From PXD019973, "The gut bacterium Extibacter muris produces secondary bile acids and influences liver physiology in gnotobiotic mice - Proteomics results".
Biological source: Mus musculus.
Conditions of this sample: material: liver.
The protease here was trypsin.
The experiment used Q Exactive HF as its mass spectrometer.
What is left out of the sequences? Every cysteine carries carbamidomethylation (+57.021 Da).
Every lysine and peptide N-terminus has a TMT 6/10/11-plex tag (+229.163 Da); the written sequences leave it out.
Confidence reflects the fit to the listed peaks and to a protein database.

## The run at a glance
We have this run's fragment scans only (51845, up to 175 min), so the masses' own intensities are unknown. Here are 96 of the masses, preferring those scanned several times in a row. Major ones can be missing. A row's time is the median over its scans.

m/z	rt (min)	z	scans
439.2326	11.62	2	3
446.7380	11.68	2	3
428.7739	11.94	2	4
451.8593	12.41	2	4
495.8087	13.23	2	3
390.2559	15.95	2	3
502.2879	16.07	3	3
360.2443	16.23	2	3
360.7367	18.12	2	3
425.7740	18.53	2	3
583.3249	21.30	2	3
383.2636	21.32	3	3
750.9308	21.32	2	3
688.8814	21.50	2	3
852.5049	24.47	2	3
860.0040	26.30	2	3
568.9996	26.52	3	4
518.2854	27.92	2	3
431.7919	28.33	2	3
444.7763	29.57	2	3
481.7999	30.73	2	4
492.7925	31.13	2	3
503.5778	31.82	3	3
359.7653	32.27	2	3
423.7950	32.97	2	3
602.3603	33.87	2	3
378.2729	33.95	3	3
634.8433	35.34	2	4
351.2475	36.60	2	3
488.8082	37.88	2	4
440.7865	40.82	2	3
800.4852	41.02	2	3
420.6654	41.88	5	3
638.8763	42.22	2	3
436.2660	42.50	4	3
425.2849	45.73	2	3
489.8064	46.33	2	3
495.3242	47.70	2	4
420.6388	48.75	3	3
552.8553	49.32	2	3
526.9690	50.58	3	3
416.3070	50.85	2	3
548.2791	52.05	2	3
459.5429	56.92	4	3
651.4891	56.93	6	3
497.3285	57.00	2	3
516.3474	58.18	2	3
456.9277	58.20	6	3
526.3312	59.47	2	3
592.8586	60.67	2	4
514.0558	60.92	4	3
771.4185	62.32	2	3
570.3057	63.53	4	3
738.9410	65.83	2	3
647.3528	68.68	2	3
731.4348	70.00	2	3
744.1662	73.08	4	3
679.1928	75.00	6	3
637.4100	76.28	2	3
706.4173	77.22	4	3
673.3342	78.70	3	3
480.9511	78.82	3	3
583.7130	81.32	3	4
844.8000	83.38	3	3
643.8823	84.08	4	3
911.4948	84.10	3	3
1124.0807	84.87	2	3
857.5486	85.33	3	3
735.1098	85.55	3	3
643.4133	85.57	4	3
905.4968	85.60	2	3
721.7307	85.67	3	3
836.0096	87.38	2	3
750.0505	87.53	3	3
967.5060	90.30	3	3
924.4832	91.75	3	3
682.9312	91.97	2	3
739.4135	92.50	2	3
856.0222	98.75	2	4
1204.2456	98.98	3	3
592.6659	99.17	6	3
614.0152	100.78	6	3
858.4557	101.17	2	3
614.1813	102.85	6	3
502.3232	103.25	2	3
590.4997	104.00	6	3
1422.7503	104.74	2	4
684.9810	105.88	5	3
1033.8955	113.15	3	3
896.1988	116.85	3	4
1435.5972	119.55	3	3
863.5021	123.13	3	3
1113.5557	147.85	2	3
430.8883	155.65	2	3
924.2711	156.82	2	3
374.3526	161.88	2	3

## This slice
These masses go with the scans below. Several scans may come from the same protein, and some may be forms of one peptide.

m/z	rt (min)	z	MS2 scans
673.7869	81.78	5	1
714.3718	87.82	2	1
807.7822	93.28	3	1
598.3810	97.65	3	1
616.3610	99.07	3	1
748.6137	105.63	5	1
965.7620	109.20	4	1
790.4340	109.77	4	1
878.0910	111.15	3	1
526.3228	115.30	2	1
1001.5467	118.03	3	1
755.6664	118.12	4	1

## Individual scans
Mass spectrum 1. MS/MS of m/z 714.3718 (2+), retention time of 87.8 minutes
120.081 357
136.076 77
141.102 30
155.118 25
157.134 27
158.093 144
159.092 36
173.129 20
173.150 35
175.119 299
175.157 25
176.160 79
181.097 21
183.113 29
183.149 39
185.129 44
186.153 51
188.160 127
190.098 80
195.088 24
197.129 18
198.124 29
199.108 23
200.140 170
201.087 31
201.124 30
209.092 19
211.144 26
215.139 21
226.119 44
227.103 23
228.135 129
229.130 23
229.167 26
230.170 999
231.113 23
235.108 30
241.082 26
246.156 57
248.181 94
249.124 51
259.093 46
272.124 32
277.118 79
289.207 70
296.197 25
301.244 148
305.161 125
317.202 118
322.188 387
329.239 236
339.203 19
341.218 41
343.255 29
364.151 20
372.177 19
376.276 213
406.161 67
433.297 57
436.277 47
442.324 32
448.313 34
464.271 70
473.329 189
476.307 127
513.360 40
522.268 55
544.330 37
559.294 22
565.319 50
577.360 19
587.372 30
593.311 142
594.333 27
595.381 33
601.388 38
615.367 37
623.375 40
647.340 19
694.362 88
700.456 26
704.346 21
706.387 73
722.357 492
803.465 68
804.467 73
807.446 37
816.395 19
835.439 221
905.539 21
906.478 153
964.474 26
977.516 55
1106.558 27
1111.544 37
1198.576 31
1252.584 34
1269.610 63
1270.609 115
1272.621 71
ID: SFEEIAAEFR (99%)
Peak labels:
mz,ion
175.12,y1
322.19,y2
522.27,y4
706.39,y6
964.47,y8
1111.54,y9
317.20,b1
464.27,b2
593.31,b3
722.36,b4
835.44,b5
906.48,b6
977.52,b7
1106.56,b8
158.09,y1-NH3
305.16,y2-NH3
704.35,b4-H2O
289.21,a1
436.28,a2
565.32,a3
694.36,a4
807.45,a5
272.12,int(AAE)
372.18,int(EEI)
406.16,int(FEE)
120.08,Imm-F
230.17,whole tag

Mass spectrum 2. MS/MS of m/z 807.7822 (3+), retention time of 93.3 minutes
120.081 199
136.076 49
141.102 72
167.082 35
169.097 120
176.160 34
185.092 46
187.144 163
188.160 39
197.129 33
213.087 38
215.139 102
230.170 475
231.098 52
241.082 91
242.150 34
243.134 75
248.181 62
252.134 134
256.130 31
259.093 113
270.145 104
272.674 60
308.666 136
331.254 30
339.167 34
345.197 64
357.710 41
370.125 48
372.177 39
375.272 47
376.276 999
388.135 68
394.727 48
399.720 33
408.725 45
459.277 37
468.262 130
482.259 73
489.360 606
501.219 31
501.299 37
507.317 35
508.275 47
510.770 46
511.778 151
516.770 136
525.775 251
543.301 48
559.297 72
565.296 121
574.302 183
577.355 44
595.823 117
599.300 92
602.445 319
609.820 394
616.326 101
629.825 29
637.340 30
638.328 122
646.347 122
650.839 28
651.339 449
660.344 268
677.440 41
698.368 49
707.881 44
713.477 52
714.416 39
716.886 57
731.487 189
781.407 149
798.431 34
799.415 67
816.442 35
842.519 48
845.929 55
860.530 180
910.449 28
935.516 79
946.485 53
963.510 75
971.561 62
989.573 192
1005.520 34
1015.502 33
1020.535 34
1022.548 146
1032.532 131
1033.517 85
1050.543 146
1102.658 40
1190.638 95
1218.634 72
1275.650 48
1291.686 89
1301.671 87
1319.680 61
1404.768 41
ID: DRDVTFSPATIEEELIK (99%)
Peak labels:
mz,ion
376.28,y1
489.36,y2
602.45,y3
731.49,y4
860.53,y5
989.57,y6
1102.66,y7
345.20,b1
501.30,b2
616.33,b3
308.67,b3 2+
816.44,b5
408.73,b5 2+
963.51,b6
482.26,b6 2+
1050.54,b7
525.78,b7 2+
574.30,b8 2+
1218.63,b9
609.82,b9 2+
1319.68,b10
660.34,b10 2+
716.89,b11 2+
781.41,b12 2+
845.93,b13 2+
910.45,b14 2+
713.48,y4-H2O
842.52,y5-H2O
971.56,y6-H2O
242.15,b2-H2O 2+
599.30,b3-NH3
698.37,b4-NH3
798.43,b5-H2O
799.42,b5-NH3
399.72,b5-H2O 2+
946.49,b6-NH3
1032.53,b7-H2O
1033.52,b7-NH3
516.77,b7-H2O 2+
565.30,b8-H2O 2+
1301.67,b10-H2O
651.34,b10-H2O 2+
707.88,b11-H2O 2+
935.52,a6
1022.55,a7
1190.64,a9
1291.69,a10
141.10,int(PA-CO)
167.08,int(SP-H2O)
169.10,int(PA)
185.09,int(SP)
187.14,int(TI-CO)
197.13,int(TI-H2O)
215.14,int(TI)
231.10,int(EE-CO)
241.08,int(EE-H2O)
243.13,int(IE)
252.13,int(PAT-H2O)
256.13,int(SPA)
259.09,int(EE)
270.15,int(PAT)
370.13,int(EEE-H2O)
372.18,int(IEE)
388.14,int(EEE)
501.22,int(IEEE)
120.08,Imm-F
230.17,whole tag

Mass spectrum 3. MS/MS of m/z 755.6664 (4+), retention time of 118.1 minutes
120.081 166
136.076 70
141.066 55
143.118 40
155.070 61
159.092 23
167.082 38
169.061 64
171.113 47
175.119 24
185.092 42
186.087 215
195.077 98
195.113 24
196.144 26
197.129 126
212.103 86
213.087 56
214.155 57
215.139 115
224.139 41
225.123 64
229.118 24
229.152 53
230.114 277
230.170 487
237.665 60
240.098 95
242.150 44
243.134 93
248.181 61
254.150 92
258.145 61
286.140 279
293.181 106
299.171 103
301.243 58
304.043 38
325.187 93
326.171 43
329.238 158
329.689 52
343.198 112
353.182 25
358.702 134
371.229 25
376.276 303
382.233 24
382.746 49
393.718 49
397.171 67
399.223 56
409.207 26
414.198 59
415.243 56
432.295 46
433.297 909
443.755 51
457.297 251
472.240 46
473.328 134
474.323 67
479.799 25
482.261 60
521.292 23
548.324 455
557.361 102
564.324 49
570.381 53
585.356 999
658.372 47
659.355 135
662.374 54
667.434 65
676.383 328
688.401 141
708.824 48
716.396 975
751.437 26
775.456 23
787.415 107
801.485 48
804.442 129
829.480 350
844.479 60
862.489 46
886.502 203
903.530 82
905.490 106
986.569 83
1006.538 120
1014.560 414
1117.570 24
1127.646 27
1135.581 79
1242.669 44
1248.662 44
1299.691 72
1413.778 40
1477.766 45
ID: VQQM(+15.99)IGQIDGLITQLETTQQDGK picked at isotope +1 (90%)
Peak labels:
mz,ion
376.28,y1
433.30,y2
548.32,y3
676.38,y4
804.44,y5
905.49,y6
1006.54,y7
1135.58,y8
1248.66,y9
1477.77,y11
329.24,b1
457.30,b2
585.36,b3
658.37,y4-H2O
659.36,y4-NH3
329.69,y4-H2O 2+
787.42,y5-NH3
393.72,y5-H2O 2+
1117.57,y8-H2O
301.24,a1
557.36,a3
286.14,int(IDG)
299.17,int(IGQ)
325.19,int(ITQ-H2O)
343.20,int(ITQ)
399.22,int(IDGL)
414.20,int(GQID)
472.24,int(TQLE)
230.17,whole tag

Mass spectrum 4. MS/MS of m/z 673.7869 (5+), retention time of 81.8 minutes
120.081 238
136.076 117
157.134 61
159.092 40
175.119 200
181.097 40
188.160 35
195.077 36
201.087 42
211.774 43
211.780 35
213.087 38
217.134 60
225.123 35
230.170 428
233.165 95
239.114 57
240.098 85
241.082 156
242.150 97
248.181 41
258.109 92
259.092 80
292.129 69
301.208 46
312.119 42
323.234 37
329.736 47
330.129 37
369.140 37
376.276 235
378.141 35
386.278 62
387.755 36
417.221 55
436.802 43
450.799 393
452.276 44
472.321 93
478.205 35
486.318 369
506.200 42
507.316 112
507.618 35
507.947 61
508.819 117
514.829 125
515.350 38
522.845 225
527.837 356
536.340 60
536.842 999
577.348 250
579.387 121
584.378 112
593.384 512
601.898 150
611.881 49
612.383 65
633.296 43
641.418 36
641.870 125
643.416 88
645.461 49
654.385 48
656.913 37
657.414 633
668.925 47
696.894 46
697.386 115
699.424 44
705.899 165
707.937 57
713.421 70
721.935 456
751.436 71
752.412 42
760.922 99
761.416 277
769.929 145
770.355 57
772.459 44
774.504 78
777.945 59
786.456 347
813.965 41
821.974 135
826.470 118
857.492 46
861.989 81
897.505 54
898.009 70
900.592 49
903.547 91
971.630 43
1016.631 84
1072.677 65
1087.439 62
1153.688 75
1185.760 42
ID: AKLEATLQEEAAIQQEHLEELKR (99%)
Peak labels:
mz,ion
175.12,y1
645.46,y3
323.23,y3 2+
774.50,y4
387.76,y4 2+
903.55,y5
452.28,y5 2+
1016.63,y6
508.82,y6 2+
1153.69,y7
577.35,y7 2+
641.87,y8 2+
705.90,y9 2+
769.93,y10 2+
826.47,y11 2+
861.99,y12 2+
897.51,y13 2+
301.21,b1
329.74,b2 2+
386.28,b3 2+
900.59,b4
450.80,b4 2+
971.63,b5
486.32,b5 2+
1072.68,b6
536.84,b6 2+
1185.76,b7
593.38,b7 2+
657.41,b8 2+
721.94,b9 2+
786.46,b10 2+
821.97,b11 2+
857.49,b12 2+
515.35,y2-NH3
696.89,y9-H2O 2+
697.39,y9-NH3 2+
760.92,y10-H2O 2+
761.42,y10-NH3 2+
527.84,b6-H2O 2+
584.38,b7-H2O 2+
713.42,b9-NH3 2+
777.95,b10-NH3 2+
201.09,int(EA)
240.10,int(QE-H2O)
241.08,int(EE-H2O)
242.15,int(LQ)
258.11,int(QE)
259.09,int(EE)
312.12,int(EEA-H2O)
330.13,int(EEA)
230.17,whole tag
898.01,y13 2+ isotope

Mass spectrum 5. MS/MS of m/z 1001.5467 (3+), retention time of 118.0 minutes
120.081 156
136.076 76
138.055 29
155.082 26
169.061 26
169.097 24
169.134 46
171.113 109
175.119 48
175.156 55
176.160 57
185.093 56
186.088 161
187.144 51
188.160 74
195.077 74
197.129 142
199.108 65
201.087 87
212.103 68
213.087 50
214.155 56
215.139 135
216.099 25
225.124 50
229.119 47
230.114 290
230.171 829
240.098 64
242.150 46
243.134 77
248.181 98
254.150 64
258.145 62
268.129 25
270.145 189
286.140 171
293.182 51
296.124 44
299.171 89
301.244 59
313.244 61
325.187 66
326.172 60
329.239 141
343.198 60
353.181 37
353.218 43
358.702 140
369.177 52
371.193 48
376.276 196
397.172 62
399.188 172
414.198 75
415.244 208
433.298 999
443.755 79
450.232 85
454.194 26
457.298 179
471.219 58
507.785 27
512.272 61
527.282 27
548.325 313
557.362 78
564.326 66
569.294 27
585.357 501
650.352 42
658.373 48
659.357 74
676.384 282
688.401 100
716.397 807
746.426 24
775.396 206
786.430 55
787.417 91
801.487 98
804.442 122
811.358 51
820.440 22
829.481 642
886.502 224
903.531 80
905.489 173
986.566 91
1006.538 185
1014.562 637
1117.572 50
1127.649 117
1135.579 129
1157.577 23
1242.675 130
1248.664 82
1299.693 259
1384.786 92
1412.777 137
ID: VQQMIGQIDGLITQLETTQQDGK (99%)
Peak labels:
mz,ion
376.28,y1
433.30,y2
548.33,y3
676.38,y4
804.44,y5
905.49,y6
1006.54,y7
1135.58,y8
1248.66,y9
329.24,b1
457.30,b2
585.36,b3
716.40,b4
829.48,b5
886.50,b6
1014.56,b7
1127.65,b8
1242.68,b9
1299.69,b10
1412.78,b11
658.37,y4-H2O
659.36,y4-NH3
786.43,y5-H2O
787.42,y5-NH3
1117.57,y8-H2O
301.24,a1
557.36,a3
688.40,a4
801.49,a5
986.57,a7
1384.79,a11
171.11,int(IG)
186.09,int(GQ)
187.14,int(IT-CO)
197.13,int(IT-H2O)
212.10,int(TQ-H2O)
214.16,int(QI-CO)
215.14,int(IT)
225.12,int(LE-H2O)
229.12,int(ID)
230.11,int(TQ)
242.15,int(QI)
243.13,int(LE)
286.14,int(IDG)
299.17,int(IGQ)
325.19,int(ITQ-H2O)
343.20,int(ITQ)
353.18,int(QLE-H2O)
371.19,int(QLE)
414.20,int(GQID)
230.17,whole tag

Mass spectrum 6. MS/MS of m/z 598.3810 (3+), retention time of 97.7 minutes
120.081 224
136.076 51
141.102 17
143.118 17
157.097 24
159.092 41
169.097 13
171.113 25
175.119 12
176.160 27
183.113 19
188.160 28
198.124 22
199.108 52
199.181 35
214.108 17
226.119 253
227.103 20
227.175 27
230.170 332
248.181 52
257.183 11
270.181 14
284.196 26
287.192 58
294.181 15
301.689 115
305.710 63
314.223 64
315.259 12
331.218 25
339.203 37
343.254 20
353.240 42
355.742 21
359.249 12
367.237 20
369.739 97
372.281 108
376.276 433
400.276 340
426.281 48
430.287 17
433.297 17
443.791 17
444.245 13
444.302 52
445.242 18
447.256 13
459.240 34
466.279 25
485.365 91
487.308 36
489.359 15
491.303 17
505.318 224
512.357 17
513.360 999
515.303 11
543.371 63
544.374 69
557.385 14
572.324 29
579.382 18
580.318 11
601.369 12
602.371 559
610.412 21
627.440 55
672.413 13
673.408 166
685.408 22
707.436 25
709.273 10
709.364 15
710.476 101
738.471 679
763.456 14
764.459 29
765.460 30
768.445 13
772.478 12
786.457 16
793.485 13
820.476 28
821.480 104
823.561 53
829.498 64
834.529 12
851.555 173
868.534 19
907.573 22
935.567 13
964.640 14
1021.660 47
ID: GLLPQLLGVAPEK (90%); alternatively GLIPQLIGVAPEK (5%)
Mass alone cannot separate the I and L versions.
Peak labels for the leading candidate:
mz,ion
376.28,y1
505.32,y2
602.37,y3
301.69,y3 2+
673.41,y4
772.48,y5
829.50,y6
287.19,b1
400.28,b2
513.36,b3
610.41,b4
738.47,b5
851.56,b6
964.64,b7
1021.66,b8
359.25,y1-NH3
487.31,y2-H2O
834.53,b6-NH3
372.28,a2
485.37,a3
710.48,a5
823.56,a6
141.10,int(AP-CO)
143.12,int(LG-CO)
157.10,int(GV)
169.10,int(AP)
171.11,int(LG)
198.12,int(PQ-CO)
199.11,int(PE-CO)
199.18,int(LL-CO)
226.12,int(PQ)
227.10,int(PE)
227.18,int(LL)
270.18,int(LGV)
284.20,int(LLG)
339.20,int(LPQ)
230.17,whole tag

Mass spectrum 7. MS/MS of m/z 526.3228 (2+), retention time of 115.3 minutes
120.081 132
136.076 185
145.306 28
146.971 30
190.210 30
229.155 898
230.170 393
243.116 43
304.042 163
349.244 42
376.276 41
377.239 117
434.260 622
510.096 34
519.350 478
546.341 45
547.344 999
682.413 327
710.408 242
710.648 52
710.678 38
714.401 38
ID: FGLYLPL (95%)
Peak labels:
mz,ion
229.16,y2
377.24,b1
434.26,b2
547.34,b3
710.41,b4
349.24,a1
519.35,a3
682.41,a4
120.08,Imm-F
136.08,Imm-Y
230.17,whole tag

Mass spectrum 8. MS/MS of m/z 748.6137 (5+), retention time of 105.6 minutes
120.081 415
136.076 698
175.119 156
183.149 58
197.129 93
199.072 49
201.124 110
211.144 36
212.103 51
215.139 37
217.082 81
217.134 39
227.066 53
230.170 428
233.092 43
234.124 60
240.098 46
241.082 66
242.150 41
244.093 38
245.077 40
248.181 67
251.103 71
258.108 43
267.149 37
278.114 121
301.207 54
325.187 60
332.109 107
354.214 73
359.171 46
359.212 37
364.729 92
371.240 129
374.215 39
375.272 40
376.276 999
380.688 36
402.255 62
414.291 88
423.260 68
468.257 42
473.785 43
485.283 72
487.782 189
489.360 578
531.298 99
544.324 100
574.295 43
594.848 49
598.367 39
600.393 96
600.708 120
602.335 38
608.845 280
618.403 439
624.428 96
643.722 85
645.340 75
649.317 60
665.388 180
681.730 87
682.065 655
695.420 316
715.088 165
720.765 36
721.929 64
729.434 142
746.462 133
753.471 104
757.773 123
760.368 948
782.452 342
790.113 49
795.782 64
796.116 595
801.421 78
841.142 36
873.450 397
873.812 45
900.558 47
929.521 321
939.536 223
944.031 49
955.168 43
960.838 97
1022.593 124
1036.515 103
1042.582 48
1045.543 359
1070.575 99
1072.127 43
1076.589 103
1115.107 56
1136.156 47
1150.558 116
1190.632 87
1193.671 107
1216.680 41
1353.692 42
ID: EKEELELLKEDVQDYSEDLQEIK (98%)
Peak labels:
mz,ion
376.28,y1
489.36,y2
618.40,y3
746.46,y4
359.21,b1
423.26,b3 2+
487.78,b4 2+
544.32,b5 2+
1216.68,b6
608.85,b6 2+
665.39,b7 2+
721.93,b8 2+
900.56,b9 2+
600.71,b9 3+
643.72,b10 3+
1022.59,b11 2+
682.07,b11 3+
1072.13,b12 2+
715.09,b12 3+
1136.16,b13 2+
757.77,b13 3+
1193.67,b14 2+
796.12,b14 3+
960.84,b18 3+
600.39,y3-H2O
729.43,y4-NH3
364.73,y4-H2O 2+
199.07,int(SE-H2O)
217.08,int(SE)
227.07,int(ED-H2O)
233.09,int(YS-H2O)
240.10,int(QE-H2O)
242.15,int(LQ)
244.09,int(QD)
245.08,int(ED)
251.10,int(YS)
258.11,int(QE)
332.11,int(SED)
602.34,int(KED)
136.08,Imm-Y
230.17,whole tag

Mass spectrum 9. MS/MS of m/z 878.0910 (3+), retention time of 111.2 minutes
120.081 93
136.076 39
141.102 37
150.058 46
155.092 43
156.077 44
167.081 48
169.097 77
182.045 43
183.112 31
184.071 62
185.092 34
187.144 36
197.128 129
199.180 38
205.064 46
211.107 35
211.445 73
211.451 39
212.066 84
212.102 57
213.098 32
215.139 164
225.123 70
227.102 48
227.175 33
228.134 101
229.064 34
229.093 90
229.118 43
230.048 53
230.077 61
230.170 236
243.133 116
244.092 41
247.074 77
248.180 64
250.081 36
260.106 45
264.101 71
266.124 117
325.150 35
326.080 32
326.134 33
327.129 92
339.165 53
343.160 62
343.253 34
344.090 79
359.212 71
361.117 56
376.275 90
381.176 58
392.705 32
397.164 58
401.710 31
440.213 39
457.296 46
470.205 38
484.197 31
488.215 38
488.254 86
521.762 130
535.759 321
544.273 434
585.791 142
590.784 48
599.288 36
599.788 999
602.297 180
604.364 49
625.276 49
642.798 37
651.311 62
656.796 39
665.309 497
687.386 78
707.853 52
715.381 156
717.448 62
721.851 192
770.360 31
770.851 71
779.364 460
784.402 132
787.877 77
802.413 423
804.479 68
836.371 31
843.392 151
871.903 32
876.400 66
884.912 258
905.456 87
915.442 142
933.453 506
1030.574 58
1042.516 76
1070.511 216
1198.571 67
ID: EENLSMHQMLDQTLLELNNM (99%)
Peak labels:
mz,ion
150.06,y1
264.10,y2
359.21,b1
488.25,b2
602.30,b3
715.38,b4
802.41,b5
933.45,b6
1070.51,b7
535.76,b7 2+
1198.57,b8
599.79,b8 2+
665.31,b9 2+
721.85,b10 2+
779.36,b11 2+
843.39,b12 2+
247.07,y2-NH3
361.12,y3-NH3
784.40,b5-H2O
915.44,b6-H2O
590.78,b8-H2O 2+
656.80,b9-NH3 2+
770.36,b11-H2O 2+
770.85,b11-NH3 2+
884.91,b13-H2O 2+
687.39,a4
905.46,a6
1042.52,a7
187.14,int(TL-CO)
197.13,int(TL-H2O)
199.18,int(LL-CO)
215.14,int(TL)
225.12,int(LE-H2O)
227.18,int(LL)
228.13,int(NL)
229.09,int(NN)
229.12,int(LD)
243.13,int(LE)
244.09,int(EN)
260.11,int(QM)
266.12,int(HQ)
397.16,int(MHQ)
484.20,int(SMHQ)
488.22,int(QMLD)
230.17,whole tag

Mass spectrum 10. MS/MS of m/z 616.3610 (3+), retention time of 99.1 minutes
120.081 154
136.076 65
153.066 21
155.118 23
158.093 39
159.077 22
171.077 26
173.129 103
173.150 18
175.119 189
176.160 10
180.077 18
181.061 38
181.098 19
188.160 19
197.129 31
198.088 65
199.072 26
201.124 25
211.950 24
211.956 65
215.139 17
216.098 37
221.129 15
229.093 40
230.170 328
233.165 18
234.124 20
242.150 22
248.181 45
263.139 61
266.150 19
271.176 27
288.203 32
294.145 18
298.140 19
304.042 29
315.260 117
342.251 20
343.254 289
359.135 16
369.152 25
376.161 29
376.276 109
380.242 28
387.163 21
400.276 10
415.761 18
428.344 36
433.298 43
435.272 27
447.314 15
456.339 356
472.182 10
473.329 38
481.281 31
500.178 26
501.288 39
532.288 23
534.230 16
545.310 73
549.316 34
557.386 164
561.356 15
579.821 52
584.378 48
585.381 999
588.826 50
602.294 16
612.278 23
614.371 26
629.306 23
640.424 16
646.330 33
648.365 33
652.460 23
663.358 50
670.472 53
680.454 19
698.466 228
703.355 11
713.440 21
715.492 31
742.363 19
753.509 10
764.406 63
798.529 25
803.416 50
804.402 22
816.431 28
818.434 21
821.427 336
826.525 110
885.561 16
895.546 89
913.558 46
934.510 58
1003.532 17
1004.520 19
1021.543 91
ID: LLELQSIGTNNFLR (99%)
Peak labels:
mz,ion
175.12,y1
288.20,y2
435.27,y3
549.32,y4
663.36,y5
764.41,y6
821.43,y7
934.51,y8
1021.54,y9
343.25,b1
456.34,b2
585.38,b3
698.47,b4
826.53,b5
913.56,b6
158.09,y1-NH3
271.18,y2-NH3
532.29,y4-NH3
646.33,y5-NH3
803.42,y7-H2O
804.40,y7-NH3
1003.53,y9-H2O
1004.52,y9-NH3
680.45,b4-H2O
895.55,b6-H2O
315.26,a1
428.34,a2
557.39,a3
670.47,a4
798.53,a5
885.56,a6
159.08,int(GT)
173.13,int(SI-CO)
198.09,int(QS-H2O)
201.12,int(SI)
216.10,int(QS)
229.09,int(NN)
242.15,int(LQ)
376.16,int(NNF)
387.16,int(GTNN)
120.08,Imm-F
230.17,whole tag

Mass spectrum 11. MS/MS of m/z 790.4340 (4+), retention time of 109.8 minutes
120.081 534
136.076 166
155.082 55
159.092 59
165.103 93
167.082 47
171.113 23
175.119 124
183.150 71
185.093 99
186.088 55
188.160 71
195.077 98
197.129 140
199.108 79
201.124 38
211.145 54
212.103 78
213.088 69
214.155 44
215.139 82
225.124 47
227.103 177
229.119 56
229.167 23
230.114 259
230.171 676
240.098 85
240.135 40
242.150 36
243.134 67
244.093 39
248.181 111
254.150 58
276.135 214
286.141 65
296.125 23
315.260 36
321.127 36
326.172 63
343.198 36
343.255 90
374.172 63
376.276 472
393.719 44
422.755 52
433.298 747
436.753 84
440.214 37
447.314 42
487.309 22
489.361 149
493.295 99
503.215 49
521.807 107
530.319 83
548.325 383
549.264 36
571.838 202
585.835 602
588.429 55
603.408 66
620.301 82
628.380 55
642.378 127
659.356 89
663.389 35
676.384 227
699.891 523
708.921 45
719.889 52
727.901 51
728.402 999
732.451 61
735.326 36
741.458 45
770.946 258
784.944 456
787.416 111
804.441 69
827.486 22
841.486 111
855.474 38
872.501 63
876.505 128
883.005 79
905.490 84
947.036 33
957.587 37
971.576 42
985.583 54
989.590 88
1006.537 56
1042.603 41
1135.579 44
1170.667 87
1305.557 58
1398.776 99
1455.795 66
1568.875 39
Relative to scan 5, the neutral mass is about 156.09 Da heavier. Shared peaks include scan 5's y1, y2, y3, y4, y5, y6, y7 and y8. Moved by the same mass: scan 5's b3 to 741.46 (b4 here), b4 to 872.50 (b5 here), b5 to 985.58 (b6 here), b6 to 1042.60 (b7 here), b7 to 1170.67 (b8 here).
ID: RVQQMIGQIDGLITQLETTQQDGK (99%)
Peak labels:
mz,ion
376.28,y1
433.30,y2
548.33,y3
676.38,y4
804.44,y5
905.49,y6
1006.54,y7
1135.58,y8
741.46,b4
872.50,b5
436.75,b5 2+
985.58,b6
493.30,b6 2+
1042.60,b7
521.81,b7 2+
1170.67,b8
585.84,b8 2+
642.38,b9 2+
1398.78,b10
699.89,b10 2+
1455.80,b11
728.40,b11 2+
1568.88,b12
784.94,b12 2+
841.49,b13 2+
530.32,y3-H2O
659.36,y4-NH3
787.42,y5-NH3
393.72,y5-H2O 2+
855.47,b5-NH3
719.89,b11-NH3 2+
883.01,b14-H2O 2+
947.04,b15-H2O 2+
957.59,a6
171.11,int(IG)
186.09,int(GQ)
197.13,int(IT-H2O)
201.12,int(ID-CO)
212.10,int(TQ-H2O)
214.16,int(QI-CO)
215.14,int(IT)
225.12,int(LE-H2O)
229.12,int(ID)
230.11,int(TQ)
242.15,int(QI)
243.13,int(LE)
244.09,int(QD)
286.14,int(IDG)
343.20,int(ITQ)
230.17,whole tag

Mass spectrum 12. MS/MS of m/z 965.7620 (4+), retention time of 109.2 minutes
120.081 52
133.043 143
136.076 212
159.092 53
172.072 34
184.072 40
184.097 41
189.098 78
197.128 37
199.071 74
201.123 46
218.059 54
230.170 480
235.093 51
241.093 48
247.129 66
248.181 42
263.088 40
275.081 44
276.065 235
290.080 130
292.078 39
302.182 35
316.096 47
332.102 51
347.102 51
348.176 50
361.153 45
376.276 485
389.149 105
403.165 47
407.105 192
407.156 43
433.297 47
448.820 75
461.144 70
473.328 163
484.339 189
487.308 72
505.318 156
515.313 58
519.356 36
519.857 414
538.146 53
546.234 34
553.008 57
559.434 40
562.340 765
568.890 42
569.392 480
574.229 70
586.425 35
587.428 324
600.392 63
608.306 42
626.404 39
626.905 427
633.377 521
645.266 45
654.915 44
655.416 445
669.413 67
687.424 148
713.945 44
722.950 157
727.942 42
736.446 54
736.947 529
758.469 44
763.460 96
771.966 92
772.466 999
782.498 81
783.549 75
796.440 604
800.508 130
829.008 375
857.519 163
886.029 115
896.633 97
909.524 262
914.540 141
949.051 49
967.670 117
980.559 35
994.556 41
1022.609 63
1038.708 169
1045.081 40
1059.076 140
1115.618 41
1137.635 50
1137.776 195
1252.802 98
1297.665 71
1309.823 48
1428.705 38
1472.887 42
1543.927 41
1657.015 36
ID: KPVIAAVN(+0.98)GYALGGGCELAMMCDIIYAGEK (99%)
Peak labels:
mz,ion
376.28,y1
505.32,y2
562.34,y3
633.38,y4
796.44,y5
909.52,y6
1022.61,y7
1137.64,y8
1297.67,y9
1428.71,y10
587.43,b1
783.55,b3
896.63,b4
448.82,b4 2+
967.67,b5
484.34,b5 2+
1038.71,b6
519.86,b6 2+
1137.78,b7
569.39,b7 2+
1252.80,b8
626.91,b8 2+
1309.82,b9
655.42,b9 2+
1472.89,b10
736.95,b10 2+
1543.93,b11
772.47,b11 2+
1657.02,b12
829.01,b12 2+
857.52,b13 2+
886.03,b14 2+
914.54,b15 2+
994.56,b16 2+
1059.08,b17 2+
1115.62,b18 2+
487.31,y2-H2O
727.94,b10-H2O 2+
763.46,b11-H2O 2+
559.43,a1
172.07,int(GGG)
197.13,int(PV)
218.06,int(GC)
235.09,int(MM-CO)
263.09,int(MM)
275.08,int(GGC)
276.07,int(CD)
290.08,int(CE)
292.08,int(MC)
332.10,int(GGGC)
347.10,int(GCE)
389.15,int(CDI)
403.17,int(CEL)
407.11,int(MCD)
407.16,int(N(+0.98)GYA)
538.15,int(MMCD)
133.04,Imm-C(cam)
136.08,Imm-Y
230.17,whole tag

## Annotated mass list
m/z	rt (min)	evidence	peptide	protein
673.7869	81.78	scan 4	AKLEATLQEEAAIQQEHLEELKR	Letm1
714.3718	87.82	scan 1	SFEEIAAEFR	Slc2a2
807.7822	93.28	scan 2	DRDVTFSPATIEEELIK	Manf
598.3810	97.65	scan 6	GLLPQLLGVAPEK	Slc25a13 (or a close relative)
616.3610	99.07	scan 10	LLELQSIGTNNFLR	Letm1
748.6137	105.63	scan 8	EKEELELLKEDVQDYSEDLQEIK	Letm1
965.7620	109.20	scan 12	KPVIAAVN(+0.98)GYALGGGCELAMMCDIIYAGEK	Echs1
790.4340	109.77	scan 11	RVQQMIGQIDGLITQLETTQQDGK	Letm1
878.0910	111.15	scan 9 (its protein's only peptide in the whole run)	EENLSMHQMLDQTLLELNNM	Tpm1 (or a close relative) (rests on one peptide)
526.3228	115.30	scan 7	FGLYLPL	Slc25a13
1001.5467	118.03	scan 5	VQQMIGQIDGLITQLETTQQDGK	Letm1
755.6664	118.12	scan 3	VQQM(+15.99)IGQIDGLITQLETTQQDGK picked at isotope +1	Letm1

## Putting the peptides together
- Scans 3, 4, 5, 8, 10 and 11: 5 peptides of Mitochondrial proton/calcium exchanger protein (Letm1, Q9Z2I0). These scans cover residues 331-344, 463-485, 564-586 and 610-633 of its 738 residues.
- Scans 6 and 7: 2 peptides of Electrogenic aspartate/glutamate antiporter SLC25A13, mitochondrial (Slc25a13, Q9QXX4). These scans cover residues 394-406 and 655-661 of its 676 residues. 1 of the peptides could also come from a close relative.